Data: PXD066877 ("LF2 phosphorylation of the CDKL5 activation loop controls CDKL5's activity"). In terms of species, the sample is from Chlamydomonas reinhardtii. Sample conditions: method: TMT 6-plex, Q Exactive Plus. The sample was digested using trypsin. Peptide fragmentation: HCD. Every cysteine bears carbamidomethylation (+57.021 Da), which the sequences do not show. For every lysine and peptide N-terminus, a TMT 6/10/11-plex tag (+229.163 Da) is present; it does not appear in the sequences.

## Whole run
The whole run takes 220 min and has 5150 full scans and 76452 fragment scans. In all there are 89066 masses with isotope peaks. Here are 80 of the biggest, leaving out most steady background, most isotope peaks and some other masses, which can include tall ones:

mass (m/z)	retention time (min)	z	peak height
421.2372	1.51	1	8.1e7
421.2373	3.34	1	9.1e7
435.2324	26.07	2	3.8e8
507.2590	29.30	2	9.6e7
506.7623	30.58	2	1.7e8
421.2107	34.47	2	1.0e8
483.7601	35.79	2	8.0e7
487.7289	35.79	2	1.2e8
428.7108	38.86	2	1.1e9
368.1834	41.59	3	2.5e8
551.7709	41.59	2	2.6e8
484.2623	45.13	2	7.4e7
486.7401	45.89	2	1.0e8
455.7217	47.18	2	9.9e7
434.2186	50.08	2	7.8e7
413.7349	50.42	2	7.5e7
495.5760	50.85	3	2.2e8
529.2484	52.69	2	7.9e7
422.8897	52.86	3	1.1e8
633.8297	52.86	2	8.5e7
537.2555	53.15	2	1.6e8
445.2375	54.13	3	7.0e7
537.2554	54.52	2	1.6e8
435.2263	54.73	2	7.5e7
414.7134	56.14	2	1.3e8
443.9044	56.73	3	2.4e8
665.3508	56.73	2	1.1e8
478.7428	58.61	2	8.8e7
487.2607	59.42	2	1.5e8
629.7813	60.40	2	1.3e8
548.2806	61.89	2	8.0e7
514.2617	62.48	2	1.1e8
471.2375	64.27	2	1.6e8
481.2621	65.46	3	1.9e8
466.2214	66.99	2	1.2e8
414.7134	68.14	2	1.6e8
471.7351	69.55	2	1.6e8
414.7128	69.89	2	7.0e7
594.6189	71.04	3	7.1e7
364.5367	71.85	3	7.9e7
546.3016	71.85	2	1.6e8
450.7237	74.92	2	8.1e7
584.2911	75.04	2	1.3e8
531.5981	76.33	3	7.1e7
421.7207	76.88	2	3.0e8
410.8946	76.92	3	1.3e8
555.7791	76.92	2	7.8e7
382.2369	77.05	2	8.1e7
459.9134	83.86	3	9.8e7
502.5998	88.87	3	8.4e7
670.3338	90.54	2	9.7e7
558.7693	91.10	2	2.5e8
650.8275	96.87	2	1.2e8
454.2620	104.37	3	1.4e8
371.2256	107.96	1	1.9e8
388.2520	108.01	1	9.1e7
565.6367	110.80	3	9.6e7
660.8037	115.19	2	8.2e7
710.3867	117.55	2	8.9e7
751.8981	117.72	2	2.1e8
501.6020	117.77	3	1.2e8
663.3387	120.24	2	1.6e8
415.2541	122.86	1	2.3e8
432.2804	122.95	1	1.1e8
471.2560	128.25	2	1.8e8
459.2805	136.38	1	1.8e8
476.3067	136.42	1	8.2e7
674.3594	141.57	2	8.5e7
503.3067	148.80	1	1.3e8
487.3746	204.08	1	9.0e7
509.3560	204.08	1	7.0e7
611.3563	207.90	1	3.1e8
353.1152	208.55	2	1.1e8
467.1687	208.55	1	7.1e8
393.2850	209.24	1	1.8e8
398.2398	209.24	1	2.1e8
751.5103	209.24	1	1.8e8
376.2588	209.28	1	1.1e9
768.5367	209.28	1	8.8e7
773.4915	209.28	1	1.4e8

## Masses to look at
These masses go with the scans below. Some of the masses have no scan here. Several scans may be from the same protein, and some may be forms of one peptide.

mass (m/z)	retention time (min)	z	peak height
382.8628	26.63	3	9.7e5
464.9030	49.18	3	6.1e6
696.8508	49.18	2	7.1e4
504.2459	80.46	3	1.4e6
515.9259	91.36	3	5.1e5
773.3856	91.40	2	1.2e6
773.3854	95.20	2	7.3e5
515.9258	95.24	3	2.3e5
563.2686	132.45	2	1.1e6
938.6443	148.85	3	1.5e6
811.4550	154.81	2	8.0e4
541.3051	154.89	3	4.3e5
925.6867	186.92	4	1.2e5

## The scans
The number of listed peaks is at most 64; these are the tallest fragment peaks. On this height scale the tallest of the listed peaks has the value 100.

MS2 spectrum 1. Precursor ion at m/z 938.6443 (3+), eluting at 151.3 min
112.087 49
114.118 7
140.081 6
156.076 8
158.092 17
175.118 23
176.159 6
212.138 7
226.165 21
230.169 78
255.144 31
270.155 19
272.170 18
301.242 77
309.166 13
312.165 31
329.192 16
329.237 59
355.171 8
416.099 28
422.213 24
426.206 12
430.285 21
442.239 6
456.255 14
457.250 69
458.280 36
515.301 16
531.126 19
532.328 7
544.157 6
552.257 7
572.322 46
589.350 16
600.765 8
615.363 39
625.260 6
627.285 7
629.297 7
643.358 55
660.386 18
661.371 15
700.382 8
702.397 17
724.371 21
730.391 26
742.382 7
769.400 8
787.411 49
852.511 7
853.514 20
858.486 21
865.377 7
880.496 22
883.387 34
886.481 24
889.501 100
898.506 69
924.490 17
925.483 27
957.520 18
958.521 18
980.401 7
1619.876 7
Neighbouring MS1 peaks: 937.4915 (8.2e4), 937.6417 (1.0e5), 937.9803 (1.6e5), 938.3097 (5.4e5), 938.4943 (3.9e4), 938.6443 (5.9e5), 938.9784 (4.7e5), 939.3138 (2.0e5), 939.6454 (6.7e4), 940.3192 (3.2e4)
Peak assignments: no ion series assigned
Best match: none found

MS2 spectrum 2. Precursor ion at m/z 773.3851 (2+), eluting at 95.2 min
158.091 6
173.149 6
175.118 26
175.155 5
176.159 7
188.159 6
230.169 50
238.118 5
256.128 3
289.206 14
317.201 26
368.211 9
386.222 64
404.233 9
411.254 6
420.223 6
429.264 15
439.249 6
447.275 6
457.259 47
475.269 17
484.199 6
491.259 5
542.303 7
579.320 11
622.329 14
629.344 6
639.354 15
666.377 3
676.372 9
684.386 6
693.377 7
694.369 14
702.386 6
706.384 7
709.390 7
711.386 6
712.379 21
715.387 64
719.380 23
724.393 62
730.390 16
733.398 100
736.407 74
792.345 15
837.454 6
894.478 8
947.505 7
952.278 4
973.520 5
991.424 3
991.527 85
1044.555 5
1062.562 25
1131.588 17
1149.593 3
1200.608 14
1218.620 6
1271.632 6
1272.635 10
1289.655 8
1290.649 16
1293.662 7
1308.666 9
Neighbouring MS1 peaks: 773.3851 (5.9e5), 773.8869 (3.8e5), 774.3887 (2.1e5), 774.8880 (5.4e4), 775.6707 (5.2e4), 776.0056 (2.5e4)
Peak assignments: y11 = 991.527, y8 = 736.407, b2-H3PO4 = 386.222, precursor-H3PO4++ = 724.393, tag ion = 230.169, b3-H3PO4 = 457.259, y1 = 175.118, b1 = 317.201, y12 = 1062.562, y8-NH3 = 719.380, b6-H3PO4 = 712.379, b11-H3PO4 = 1131.588, b6-H2O = 792.345, y7 = 639.354, y7-NH3 = 622.329, a1 = 289.206, y10 = 894.478, y6 = 542.303, b2 = 484.199, internal PPPGA = 420.223, y1-NH3 = 158.091, y9 = 837.454, y11-H2O = 973.520, internal PGT-H2O = 238.118, internal PPPGAA = 491.259, y12-H2O = 1044.555, internal PGT = 256.128
Best match: SS(ph)APGTPPPGAAAR (confidence 99%)
Protein: Uncharacterized protein (CHLRE_10g440550v5, A0A2K3DAH4)

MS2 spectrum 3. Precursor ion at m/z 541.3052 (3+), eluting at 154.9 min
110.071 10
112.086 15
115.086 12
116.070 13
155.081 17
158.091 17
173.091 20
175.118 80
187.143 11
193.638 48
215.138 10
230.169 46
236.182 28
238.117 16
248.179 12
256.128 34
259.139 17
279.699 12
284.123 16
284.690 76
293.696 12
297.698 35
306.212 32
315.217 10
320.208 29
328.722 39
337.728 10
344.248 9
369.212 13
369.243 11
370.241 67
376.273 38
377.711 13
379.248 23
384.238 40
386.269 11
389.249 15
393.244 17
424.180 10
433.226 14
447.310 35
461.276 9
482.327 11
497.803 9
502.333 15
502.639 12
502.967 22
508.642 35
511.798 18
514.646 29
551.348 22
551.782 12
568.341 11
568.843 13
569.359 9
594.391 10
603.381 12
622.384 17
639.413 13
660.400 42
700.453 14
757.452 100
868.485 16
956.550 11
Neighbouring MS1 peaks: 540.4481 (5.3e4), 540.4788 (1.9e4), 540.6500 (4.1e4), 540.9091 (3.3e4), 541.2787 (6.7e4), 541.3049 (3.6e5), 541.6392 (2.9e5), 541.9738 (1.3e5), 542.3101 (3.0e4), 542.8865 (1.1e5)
Peak assignments: y7 = 757.452, y1 = 175.118, b3-H3PO4++ = 284.690, b1++ = 193.638, tag ion = 230.169, y6 = 660.400, b5-H3PO4++ = 384.238, precursor-H3PO4+++ = 508.642, internal PGT = 256.128, b4-H3PO4++ = 320.208, b8-H3PO4++ = 511.798, y1-NH3 = 158.091, y2-NH3 = 259.139, internal PG = 155.081, y8-NH3 = 868.485, internal PGT-H2O = 238.117, R-NH3 immonium = 112.086, y3 = 389.249, y4 = 502.333, b5++ = 433.226, b4-H3PO4 = 639.413, internal PGTL = 369.212, b9-H3PO4++ isotope = 568.843, b8-H2O++ = 551.782, y5 = 603.381, internal TL-CO = 187.143, b1 = 386.269, b9-H3PO4++ = 568.341, b2-NH3 = 482.327, y9 = 956.550, internal TL = 215.138, b7-H3PO4++ = 461.276
Best match: RLS(ph)AQPGTLLTR (confidence 99%)
Protein: Uncharacterized protein (CHLRE_10g440550v5, A0A2K3DAH4)

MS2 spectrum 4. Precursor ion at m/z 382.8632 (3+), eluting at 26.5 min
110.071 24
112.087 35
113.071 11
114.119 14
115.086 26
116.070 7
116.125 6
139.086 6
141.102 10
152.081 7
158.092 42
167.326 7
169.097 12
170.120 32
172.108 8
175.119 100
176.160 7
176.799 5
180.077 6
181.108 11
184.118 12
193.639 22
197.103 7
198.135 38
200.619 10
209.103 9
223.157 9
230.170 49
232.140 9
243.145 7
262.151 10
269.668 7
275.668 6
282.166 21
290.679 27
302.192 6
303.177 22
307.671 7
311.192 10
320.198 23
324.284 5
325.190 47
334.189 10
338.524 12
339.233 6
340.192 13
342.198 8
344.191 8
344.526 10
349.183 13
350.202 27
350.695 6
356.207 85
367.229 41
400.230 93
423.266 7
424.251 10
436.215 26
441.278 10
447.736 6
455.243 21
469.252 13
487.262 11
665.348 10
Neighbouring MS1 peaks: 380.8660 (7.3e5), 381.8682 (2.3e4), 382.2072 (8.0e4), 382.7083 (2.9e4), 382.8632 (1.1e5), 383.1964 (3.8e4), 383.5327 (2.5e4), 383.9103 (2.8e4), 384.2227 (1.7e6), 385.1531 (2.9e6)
Peak assignments: y1 = 175.119, y4 = 400.230, tag ion = 230.170, b4-H3PO4++ = 325.190, y1-NH3 = 158.092, b1 = 367.229, R-NH3 immonium = 112.087, precursor-H3PO4+++ = 350.202, b3++ = 290.679, H immonium = 110.071, y3 = 303.177, b3-NH3++ = 282.166, y5-H3PO4 = 469.252, b1++ = 184.118, internal PA = 169.097, internal PA-CO = 141.102, b2 = 424.251, y4++ = 200.619, y2 = 232.140, a1 = 339.233
Best match: HGRS(ph)PAGR (confidence 99%)
Protein: Uncharacterized protein (CHLRE_10g440550v5, A0A2K3DAH4)

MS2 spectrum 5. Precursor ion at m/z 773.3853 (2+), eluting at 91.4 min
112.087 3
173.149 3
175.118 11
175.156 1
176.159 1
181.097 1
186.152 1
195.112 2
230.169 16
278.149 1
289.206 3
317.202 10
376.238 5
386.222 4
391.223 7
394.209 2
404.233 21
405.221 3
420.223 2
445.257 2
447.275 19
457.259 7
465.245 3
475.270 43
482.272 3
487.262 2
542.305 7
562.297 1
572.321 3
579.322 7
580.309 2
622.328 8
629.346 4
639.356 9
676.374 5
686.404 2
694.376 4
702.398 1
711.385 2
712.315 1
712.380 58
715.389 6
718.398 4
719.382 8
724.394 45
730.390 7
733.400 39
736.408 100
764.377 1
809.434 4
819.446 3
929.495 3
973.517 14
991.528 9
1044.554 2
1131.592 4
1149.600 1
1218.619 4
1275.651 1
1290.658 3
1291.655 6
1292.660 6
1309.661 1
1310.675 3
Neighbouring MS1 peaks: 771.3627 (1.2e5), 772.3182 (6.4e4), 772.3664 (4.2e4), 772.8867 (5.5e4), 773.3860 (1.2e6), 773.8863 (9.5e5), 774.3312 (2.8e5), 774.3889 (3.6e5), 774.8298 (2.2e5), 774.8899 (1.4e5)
The same precursor as scan 2, but 4 min earlier. A modification may sit on another residue here, which would move the fragments between the two sites. Shared peaks include that scan's b1, y1, y6, y7 and y8.
Peak assignments: y8 = 736.408, b6-H3PO4 = 712.380, precursor-H3PO4++ = 724.394, b3 = 475.270, b2 = 404.233, a3 = 447.275, tag ion = 230.169, y11-H3PO4 = 973.517, y1 = 175.118, b1 = 317.202, y7 = 639.356, y8-NH3 = 719.382, y7-NH3 = 622.328, y6 = 542.305, b3-H2O = 457.259, a2 = 376.238, b2-H2O = 386.222, b7-H3PO4 = 809.434, b11-H3PO4 = 1131.592, b5 = 629.346, a1 = 289.206, R-NH3 immonium = 112.087, y9-H3PO4 = 819.446, b4 = 572.321, internal PPGAAA = 465.245, y12-H3PO4 = 1044.554, internal PPPGA = 420.223, internal PPGAA = 394.209, y11-H3PO4++ = 487.262, internal PP = 195.112, precursor-H2O++ = 764.377
Best match: SSAPGT(ph)PPPGAAAR (confidence 99%)
Protein: Uncharacterized protein (CHLRE_10g440550v5, A0A2K3DAH4)

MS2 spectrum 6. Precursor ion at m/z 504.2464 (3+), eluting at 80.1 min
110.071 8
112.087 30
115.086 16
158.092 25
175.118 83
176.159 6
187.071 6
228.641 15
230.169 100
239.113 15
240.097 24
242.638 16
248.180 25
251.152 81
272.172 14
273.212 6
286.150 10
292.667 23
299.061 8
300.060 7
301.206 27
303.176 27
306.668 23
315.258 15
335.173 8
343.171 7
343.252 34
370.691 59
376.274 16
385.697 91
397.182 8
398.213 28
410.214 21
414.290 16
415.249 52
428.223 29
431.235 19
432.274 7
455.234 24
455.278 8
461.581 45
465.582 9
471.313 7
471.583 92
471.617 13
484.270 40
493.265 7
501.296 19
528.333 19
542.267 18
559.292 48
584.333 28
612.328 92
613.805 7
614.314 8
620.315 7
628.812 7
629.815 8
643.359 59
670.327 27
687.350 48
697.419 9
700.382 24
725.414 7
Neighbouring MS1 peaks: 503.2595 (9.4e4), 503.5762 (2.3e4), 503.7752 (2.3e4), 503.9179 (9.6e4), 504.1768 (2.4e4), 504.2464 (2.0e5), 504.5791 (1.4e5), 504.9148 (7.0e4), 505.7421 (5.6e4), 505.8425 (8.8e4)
Peak assignments: tag ion = 230.169, precursor-H3PO4+++ = 471.583, y7-H3PO4++ = 385.697, y1 = 175.118, b5 = 643.359, b1 = 343.252, R-NH3 immonium = 112.087, y4-H3PO4 = 428.223, y1-NH3 = 158.092, b6 = 700.382, y5-H3PO4++ = 292.667, b4 = 528.333, b2 = 414.290, a1 = 315.258, b8++ = 493.265, b3 = 471.313, internal GER = 343.171
Best match: LAGGDGERPSS(ph)R (confidence 75%); or LAGGDGERPS(ph)SR (confidence 20%)
Protein: Uncharacterized protein (CHLRE_10g440550v5, A0A2K3DAH4)

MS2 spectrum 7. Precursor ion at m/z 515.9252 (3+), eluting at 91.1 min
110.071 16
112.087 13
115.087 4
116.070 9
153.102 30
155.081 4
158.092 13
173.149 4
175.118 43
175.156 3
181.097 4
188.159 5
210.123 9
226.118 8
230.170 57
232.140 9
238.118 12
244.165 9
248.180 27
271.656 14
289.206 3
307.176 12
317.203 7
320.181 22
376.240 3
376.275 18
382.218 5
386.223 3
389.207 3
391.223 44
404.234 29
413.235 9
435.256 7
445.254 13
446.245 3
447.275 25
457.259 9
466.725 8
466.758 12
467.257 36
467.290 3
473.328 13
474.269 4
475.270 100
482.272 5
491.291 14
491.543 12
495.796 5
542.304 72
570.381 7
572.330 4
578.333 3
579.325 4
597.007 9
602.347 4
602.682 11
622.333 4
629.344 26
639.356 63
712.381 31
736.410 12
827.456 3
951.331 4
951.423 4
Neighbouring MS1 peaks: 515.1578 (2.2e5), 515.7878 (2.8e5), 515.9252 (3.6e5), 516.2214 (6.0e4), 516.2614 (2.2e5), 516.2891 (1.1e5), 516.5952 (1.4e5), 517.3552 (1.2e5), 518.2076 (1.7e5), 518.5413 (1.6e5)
Same neutral mass as scan 2, at another charge, but 4 min earlier. A modification may sit on another residue here, which would move the fragments between the two sites. Recurring here: that scan's b1, y1, y6, y7 and y8.
Peak assignments: b3 = 475.270, y6 = 542.304, y7 = 639.356, tag ion = 230.170, y1 = 175.118, b6-H3PO4 = 712.381, b2 = 404.234, b5 = 629.344, a3 = 447.275, y7++ = 320.181, y6++ = 271.656, y5 = 445.254, y1-NH3 = 158.092, R-NH3 immonium = 112.087, y8 = 736.410, b3-H2O = 457.259, internal APG = 226.118, b1 = 317.203, internal PG = 155.081, y7-NH3 = 622.333, b2-H2O = 386.223, a1 = 289.206, a2 = 376.240
Best match: SSAPGT(ph)PPPGAAAR (confidence 99%)
Protein: Uncharacterized protein (CHLRE_10g440550v5, A0A2K3DAH4)

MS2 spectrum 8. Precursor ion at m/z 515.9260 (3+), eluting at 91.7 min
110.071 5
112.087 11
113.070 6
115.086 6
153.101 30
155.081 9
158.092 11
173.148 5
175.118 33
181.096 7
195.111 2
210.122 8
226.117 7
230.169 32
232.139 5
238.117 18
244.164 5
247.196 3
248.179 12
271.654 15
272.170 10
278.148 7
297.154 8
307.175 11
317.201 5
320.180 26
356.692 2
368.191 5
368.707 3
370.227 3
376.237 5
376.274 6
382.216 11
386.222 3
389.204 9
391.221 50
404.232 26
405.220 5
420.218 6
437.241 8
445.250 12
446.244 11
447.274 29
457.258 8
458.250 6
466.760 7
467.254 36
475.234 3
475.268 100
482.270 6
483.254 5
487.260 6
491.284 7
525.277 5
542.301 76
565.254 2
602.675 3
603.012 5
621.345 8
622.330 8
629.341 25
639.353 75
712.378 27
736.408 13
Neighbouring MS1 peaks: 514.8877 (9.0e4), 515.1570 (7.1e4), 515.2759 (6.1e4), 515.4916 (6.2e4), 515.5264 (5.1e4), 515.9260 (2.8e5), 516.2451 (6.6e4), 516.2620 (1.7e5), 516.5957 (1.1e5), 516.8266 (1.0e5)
Same neutral mass as scan 5, in a different charge state and at about the same time. Recurring here: that scan's b1, b2, b3, b5, y1, y6, y7 and y8.
Peak assignments: b3 = 475.268, y6 = 542.301, y7 = 639.353, y1 = 175.118, tag ion = 230.169, a3 = 447.274, b6-H3PO4 = 712.378, b2 = 404.232, y7++ = 320.180, b5 = 629.341, y6++ = 271.654, y8 = 736.408, y5 = 445.250, R-NH3 immonium = 112.087, y1-NH3 = 158.092, internal PG = 155.081, internal PGAA = 297.154, b3-H2O = 457.258, y7-NH3 = 622.330, internal APG = 226.117, internal PPPGA = 420.218, y11-H3PO4++ = 487.260, internal PGAAA = 368.191, y6-NH3 = 525.277, a2 = 376.237, b1 = 317.201, y8++ = 368.707, b2-H2O = 386.222, internal PP = 195.111
Best match: SSAPGT(ph)PPPGAAAR (confidence 99%)
Protein: Uncharacterized protein (CHLRE_10g440550v5, A0A2K3DAH4)

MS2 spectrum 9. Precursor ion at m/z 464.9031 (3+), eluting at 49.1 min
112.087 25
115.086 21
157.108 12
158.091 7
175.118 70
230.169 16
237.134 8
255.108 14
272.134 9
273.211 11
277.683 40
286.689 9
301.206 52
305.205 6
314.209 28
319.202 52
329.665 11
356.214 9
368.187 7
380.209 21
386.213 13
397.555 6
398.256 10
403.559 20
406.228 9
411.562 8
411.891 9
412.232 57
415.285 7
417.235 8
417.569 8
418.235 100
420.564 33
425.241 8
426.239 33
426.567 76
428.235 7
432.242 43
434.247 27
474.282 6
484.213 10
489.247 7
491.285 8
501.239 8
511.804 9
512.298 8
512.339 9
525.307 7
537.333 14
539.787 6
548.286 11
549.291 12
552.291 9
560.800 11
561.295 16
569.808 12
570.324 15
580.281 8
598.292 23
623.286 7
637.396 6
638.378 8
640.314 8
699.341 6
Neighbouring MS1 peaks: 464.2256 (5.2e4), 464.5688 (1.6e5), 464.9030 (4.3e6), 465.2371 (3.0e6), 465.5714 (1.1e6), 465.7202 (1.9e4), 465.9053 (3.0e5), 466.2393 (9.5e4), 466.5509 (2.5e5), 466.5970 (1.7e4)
Peak assignments: y1 = 175.118, b4-H3PO4++ = 319.202, b1 = 301.206, precursor-H3PO4+++ = 432.242, b3++ = 277.683, R-NH3 immonium = 112.087, tag ion = 230.169, b3-NH3 = 537.333, y1-H2O = 157.108, b8-H3PO4++ = 560.800, a1 = 273.211, y5++ = 329.665, internal PDRD = 484.213, b2 = 398.256, y2-H2O = 272.134, y5-H2O = 640.314, b6-H3PO4++ = 425.241, y3-H2O = 428.235, y1-NH3 = 158.091, b4++ = 368.187, b4-H3PO4 = 637.396
Best match: APRT(ph)PDRDR (confidence 99%)
Protein: Uncharacterized protein (CHLRE_10g440550v5, A0A2K3DAH4)

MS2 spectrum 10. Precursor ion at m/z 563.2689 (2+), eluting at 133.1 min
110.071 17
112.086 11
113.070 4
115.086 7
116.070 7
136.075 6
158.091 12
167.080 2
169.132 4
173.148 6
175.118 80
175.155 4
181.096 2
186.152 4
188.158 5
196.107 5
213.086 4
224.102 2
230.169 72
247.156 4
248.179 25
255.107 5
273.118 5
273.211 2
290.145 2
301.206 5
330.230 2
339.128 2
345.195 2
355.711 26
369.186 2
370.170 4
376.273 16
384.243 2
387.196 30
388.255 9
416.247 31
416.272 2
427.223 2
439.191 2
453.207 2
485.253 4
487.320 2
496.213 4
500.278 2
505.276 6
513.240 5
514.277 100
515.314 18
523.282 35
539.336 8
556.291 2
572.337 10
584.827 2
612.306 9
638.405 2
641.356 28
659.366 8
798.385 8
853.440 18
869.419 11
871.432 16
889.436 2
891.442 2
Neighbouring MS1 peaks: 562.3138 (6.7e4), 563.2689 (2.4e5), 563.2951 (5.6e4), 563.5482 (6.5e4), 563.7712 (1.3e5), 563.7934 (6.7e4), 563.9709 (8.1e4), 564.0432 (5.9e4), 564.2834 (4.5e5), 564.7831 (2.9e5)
Peak assignments: precursor-H3PO4++ = 514.277, y1 = 175.118, tag ion = 230.169, b1 = 416.247, y3 = 387.196, b4-H3PO4 = 641.356, b6-H3PO4 = 853.440, b2 = 515.314, y1-NH3 = 158.091, R-NH3 immonium = 112.086, b3 = 572.337, y6-H3PO4 = 612.306, a1 = 388.255, y2-NH3 = 273.118, y5-H3PO4 = 513.240, y3-NH3 = 370.170, internal PD = 213.086, a2 = 487.320, y3-H2O = 369.186, y2 = 290.145
Best match: WVGS(ph)PDR (confidence 99%)
Protein: Uncharacterized protein (CHLRE_10g440550v5, A0A2K3DAH4)

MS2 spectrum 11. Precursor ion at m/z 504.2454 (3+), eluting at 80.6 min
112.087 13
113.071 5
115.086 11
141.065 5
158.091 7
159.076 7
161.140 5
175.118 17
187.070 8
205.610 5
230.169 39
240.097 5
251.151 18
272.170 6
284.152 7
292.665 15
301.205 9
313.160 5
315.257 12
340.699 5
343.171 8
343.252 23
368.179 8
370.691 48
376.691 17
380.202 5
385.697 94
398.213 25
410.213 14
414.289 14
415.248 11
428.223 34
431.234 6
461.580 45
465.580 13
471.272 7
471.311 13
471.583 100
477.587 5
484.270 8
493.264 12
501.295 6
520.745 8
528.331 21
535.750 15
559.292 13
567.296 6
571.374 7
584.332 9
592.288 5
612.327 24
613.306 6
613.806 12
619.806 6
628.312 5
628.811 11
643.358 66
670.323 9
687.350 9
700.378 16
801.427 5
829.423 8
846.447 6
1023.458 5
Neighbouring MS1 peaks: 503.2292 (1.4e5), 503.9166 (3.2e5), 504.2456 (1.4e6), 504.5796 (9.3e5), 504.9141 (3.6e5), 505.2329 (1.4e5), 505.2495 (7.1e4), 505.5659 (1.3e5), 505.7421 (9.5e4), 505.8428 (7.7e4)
Peak assignments: precursor-H3PO4+++ = 471.583, y7-H3PO4++ = 385.697, b5 = 643.358, tag ion = 230.169, y4-H3PO4 = 428.223, b1 = 343.252, b4 = 528.331, y1 = 175.118, b6 = 700.378, y11-H3PO4++ = 535.750, y5-H3PO4++ = 292.665, b2 = 414.289, b3 = 471.311, R-NH3 immonium = 112.087, a1 = 315.257, b8++ = 493.264, internal GER = 343.171, internal GE = 187.070, b7 = 829.423, internal GE-CO = 159.076, y1-NH3 = 158.091, a7 = 801.427
Best match: LAGGDGERPSS(ph)R (confidence 70%); or LAGGDGERPS(ph)SR (confidence 30%)
Protein: Uncharacterized protein (CHLRE_10g440550v5, A0A2K3DAH4)

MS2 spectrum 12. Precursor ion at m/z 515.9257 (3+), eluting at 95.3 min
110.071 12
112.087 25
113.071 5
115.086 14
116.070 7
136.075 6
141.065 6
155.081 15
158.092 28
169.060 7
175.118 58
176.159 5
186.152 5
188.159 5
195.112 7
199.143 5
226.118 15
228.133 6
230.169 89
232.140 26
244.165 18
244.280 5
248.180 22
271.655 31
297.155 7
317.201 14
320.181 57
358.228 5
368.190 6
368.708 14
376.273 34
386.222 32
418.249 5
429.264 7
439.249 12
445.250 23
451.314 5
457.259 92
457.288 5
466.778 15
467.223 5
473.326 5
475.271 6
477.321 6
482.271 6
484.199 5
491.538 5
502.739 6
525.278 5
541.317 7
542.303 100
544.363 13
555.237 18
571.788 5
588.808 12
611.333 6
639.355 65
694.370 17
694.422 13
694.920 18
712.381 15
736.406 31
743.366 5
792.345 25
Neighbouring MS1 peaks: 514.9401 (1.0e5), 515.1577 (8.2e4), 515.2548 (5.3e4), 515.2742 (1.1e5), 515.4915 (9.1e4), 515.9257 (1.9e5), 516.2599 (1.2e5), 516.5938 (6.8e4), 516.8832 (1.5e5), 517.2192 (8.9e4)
Same neutral mass as scan 2, in a different charge state and at about the same time. Shared peaks include that scan's b1, b2, y1, y6, y7 and y8.
Peak assignments: y6 = 542.303, b3-H3PO4 = 457.259, tag ion = 230.169, y7 = 639.355, y1 = 175.118, y7++ = 320.181, b2-H3PO4 = 386.222, y6++ = 271.655, y8 = 736.406, y1-NH3 = 158.092, b6-H2O = 792.345, R-NH3 immonium = 112.087, y5 = 445.250, b3 = 555.237, b6-H3PO4 = 712.381, internal APG = 226.118, internal PG = 155.081, y8++ = 368.708, b1 = 317.201, internal PGAA = 297.155, internal PP = 195.112, internal PGAAA = 368.190, b5-H3PO4 = 611.333, b2 = 484.199, y6-NH3 = 525.278
Best match: SS(ph)APGTPPPGAAAR (confidence 95%)
Protein: Uncharacterized protein (CHLRE_10g440550v5, A0A2K3DAH4)

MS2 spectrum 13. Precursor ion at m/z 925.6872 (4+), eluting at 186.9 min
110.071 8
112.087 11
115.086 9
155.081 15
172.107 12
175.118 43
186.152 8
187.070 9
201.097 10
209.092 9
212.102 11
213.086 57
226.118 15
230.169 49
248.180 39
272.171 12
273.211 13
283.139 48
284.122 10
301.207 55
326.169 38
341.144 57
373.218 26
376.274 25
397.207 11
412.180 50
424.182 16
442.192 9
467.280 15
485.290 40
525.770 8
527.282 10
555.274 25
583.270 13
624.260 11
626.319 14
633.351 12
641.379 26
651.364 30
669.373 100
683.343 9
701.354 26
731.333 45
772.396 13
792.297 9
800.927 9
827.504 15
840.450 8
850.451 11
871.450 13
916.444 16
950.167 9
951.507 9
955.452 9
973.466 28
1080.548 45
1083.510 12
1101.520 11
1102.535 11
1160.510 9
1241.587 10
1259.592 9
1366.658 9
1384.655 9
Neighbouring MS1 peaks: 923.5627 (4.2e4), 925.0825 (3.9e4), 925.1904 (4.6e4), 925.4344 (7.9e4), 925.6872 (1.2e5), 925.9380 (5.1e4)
Peak assignments: b5 = 669.373, internal GEPG = 341.144, internal PD = 213.086, b1 = 301.207, internal PGQE = 412.180, tag ion = 230.169, internal PGQ = 283.139, b9 = 1080.548, y1 = 175.118, b3 = 485.290, internal PDI = 326.169, b5-H2O = 651.364, y11 = 973.466, y3 = 373.218, a5 = 641.379, y7 = 701.354, y10 = 916.444, b3-H2O = 467.280, internal PGA = 226.118, internal PG = 155.081, y6-H2O = 626.319, internal PDIAGE = 583.270, y8 = 772.396, a1 = 273.211, y13-H2O = 1083.510, R-NH3 immonium = 112.087, internal PGQEPD = 624.260, internal PDIA = 397.207, y13 = 1101.520, y15-H2O = 1241.587, internal GEP = 284.122, y7-H2O = 683.343, y11-H2O = 955.452, b8 = 951.507, y15 = 1259.592, internal GE = 187.070
Best match: APSPSPGQEPDIAGEPGADT(ph)LAAGTGAGGSAGPSSPTR isolated at M+2 (confidence 70%); or APSPSPGQEPDIAGEPGADTLAAGT(ph)GAGGSAGPSSPTR isolated at M+2 (confidence 20%)
Protein: Uncharacterized protein (CHLRE_10g440550v5, A0A2K3DAH4)

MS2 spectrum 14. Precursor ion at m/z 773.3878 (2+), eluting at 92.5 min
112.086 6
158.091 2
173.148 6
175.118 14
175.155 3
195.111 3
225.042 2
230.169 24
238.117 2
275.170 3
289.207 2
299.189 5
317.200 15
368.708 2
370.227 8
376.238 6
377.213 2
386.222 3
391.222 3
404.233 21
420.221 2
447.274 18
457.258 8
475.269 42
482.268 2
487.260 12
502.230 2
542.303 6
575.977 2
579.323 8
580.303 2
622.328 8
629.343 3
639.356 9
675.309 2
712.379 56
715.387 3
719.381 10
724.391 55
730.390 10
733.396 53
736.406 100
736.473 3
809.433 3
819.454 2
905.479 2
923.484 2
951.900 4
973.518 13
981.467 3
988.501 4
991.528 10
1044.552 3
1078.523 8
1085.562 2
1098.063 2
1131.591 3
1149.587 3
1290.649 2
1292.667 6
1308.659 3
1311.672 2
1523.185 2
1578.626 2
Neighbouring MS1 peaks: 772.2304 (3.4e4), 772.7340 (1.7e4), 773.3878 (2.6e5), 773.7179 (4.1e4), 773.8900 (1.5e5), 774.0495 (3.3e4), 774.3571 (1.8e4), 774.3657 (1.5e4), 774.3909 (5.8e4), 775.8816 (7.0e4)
Same neutral mass as scan 8, in a different charge state. The peaks in common include that scan's b2, b3, b5, y1, y6, y7, y8 and y8++.
Peak assignments: y8 = 736.406, b6-H3PO4 = 712.379, precursor-H3PO4++ = 724.391, b3 = 475.269, tag ion = 230.169, b2 = 404.233, a3 = 447.274, b1 = 317.200, y1 = 175.118, y11-H3PO4 = 973.518, y11-H3PO4++ = 487.260, y8-NH3 = 719.381, y7 = 639.356, b3-H2O = 457.258, y7-NH3 = 622.328, R-NH3 immonium = 112.086, a2 = 376.238, y6 = 542.303, b2-H2O = 386.222, y12-H3PO4 = 1044.552, b5 = 629.343, b11-H3PO4 = 1131.591, internal PP = 195.111, b7-H3PO4 = 809.433, y1-NH3 = 158.091, y8++ = 368.708, a1 = 289.207, internal PPPGA = 420.221
Best match: SSAPGT(ph)PPPGAAAR (confidence 99%)
Protein: Uncharacterized protein (CHLRE_10g440550v5, A0A2K3DAH4)

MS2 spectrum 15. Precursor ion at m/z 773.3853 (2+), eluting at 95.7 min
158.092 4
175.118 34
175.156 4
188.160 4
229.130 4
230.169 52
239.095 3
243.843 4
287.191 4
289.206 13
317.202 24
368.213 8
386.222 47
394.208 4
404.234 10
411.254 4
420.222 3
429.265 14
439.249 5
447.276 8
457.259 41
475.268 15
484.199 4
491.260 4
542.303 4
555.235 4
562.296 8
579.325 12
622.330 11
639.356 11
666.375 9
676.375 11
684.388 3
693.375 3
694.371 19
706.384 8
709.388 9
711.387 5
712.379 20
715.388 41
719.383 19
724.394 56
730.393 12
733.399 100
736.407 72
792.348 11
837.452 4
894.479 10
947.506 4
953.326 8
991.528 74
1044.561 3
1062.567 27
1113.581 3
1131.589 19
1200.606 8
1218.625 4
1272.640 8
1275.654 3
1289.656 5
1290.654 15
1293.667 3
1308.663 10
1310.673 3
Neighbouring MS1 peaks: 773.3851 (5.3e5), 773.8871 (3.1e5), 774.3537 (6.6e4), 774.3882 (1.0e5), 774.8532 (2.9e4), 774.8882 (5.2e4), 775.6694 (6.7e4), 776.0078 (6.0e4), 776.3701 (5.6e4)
Same precursor as scan 5, but 4 min later. A modification may sit on another residue here, which would move the fragments between the two sites. Recurring here: scan 5's b1, y1, y6, y7 and y8.
Peak assignments: y11 = 991.528, y8 = 736.407, precursor-H3PO4++ = 724.394, tag ion = 230.169, b2-H3PO4 = 386.222, b3-H3PO4 = 457.259, y1 = 175.118, y12 = 1062.567, b1 = 317.202, b6-H3PO4 = 712.379, b11-H3PO4 = 1131.589, y8-NH3 = 719.383, a1 = 289.206, y7-NH3 = 622.330, b6-H2O = 792.348, y7 = 639.356, y10 = 894.479, y6 = 542.303, y1-NH3 = 158.092, internal PPGAA = 394.208, internal PPPGAA = 491.260, b2 = 484.199, y2-NH3 = 229.130, b3 = 555.235, y9 = 837.452, y12-H2O = 1044.561, internal PPPGA = 420.222
Best match: SS(ph)APGTPPPGAAAR (confidence 99%)
Protein: Uncharacterized protein (CHLRE_10g440550v5, A0A2K3DAH4)

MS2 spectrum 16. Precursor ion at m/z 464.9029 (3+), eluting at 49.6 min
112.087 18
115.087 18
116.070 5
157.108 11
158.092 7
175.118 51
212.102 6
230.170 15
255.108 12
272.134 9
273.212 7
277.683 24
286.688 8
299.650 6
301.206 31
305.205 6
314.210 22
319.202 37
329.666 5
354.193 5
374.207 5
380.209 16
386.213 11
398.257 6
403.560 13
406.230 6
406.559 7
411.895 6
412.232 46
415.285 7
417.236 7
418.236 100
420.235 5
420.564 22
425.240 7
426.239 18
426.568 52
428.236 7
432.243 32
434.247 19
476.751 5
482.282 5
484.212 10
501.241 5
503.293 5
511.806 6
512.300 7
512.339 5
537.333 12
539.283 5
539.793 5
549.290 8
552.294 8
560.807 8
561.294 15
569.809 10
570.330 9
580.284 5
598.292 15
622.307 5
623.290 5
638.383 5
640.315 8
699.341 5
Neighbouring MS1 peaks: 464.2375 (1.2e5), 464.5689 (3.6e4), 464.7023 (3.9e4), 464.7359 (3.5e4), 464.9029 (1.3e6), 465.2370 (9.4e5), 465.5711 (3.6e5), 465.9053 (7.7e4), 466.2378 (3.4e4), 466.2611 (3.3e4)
Same precursor as scan 9. Recurring here: scan 9's b1, b2, b3++, y1 and y5++.
Peak assignments: y1 = 175.118, b4-H3PO4++ = 319.202, precursor-H3PO4+++ = 432.243, b1 = 301.206, b3++ = 277.683, R-NH3 immonium = 112.087, tag ion = 230.170, b3-NH3 = 537.333, y1-H2O = 157.108, internal PDRD = 484.212, y2-H2O = 272.134, y5-H2O = 640.315, b8-H3PO4++ = 560.807, a1 = 273.212, b6-H3PO4++ = 425.240, y3-H2O = 428.236, y1-NH3 = 158.092, b2 = 398.257, b7-H3PO4++ = 503.293, y5++ = 329.666
Best match: APRT(ph)PDRDR (confidence 99%)
Protein: Uncharacterized protein (CHLRE_10g440550v5, A0A2K3DAH4)

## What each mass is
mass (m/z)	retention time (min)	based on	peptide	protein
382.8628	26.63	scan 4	HGRS(ph)PAGR	Uncharacterized protein (A0A2K3DAH4)
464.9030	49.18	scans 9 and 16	APRT(ph)PDRDR	Uncharacterized protein (A0A2K3DAH4)
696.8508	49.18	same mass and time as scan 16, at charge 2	APRT(ph)PDRDR	Uncharacterized protein (A0A2K3DAH4)
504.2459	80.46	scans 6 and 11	LAGGDGERPSS(ph)R (site uncertain)	Uncharacterized protein (A0A2K3DAH4)
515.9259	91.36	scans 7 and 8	SSAPGT(ph)PPPGAAAR	Uncharacterized protein (A0A2K3DAH4)
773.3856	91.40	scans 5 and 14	SSAPGT(ph)PPPGAAAR	Uncharacterized protein (A0A2K3DAH4)
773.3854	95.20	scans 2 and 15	SS(ph)APGTPPPGAAAR	Uncharacterized protein (A0A2K3DAH4)
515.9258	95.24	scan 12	SS(ph)APGTPPPGAAAR	Uncharacterized protein (A0A2K3DAH4)
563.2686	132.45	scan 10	WVGS(ph)PDR	Uncharacterized protein (A0A2K3DAH4)
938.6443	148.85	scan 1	unknown	-
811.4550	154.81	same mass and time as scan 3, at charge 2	RLS(ph)AQPGTLLTR	Uncharacterized protein (A0A2K3DAH4)
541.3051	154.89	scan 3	RLS(ph)AQPGTLLTR	Uncharacterized protein (A0A2K3DAH4)
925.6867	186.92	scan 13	APSPSPGQEPDIAGEPGADT(ph)LAAGTGAGGSAGPSSPTR isolated at M+2 (site uncertain)	Uncharacterized protein (A0A2K3DAH4)

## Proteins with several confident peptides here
- Scans 2, 3, 4, 5, 6, 7, 8, 9, 10, 11, 12, 13, 14, 15 and 16: 7 peptides of Uncharacterized protein (CHLRE_10g440550v5, A0A2K3DAH4). These scans cover residues 2807-2860, 2901-2912, 2970-2981 and 3125-3146 of its 3892 residues.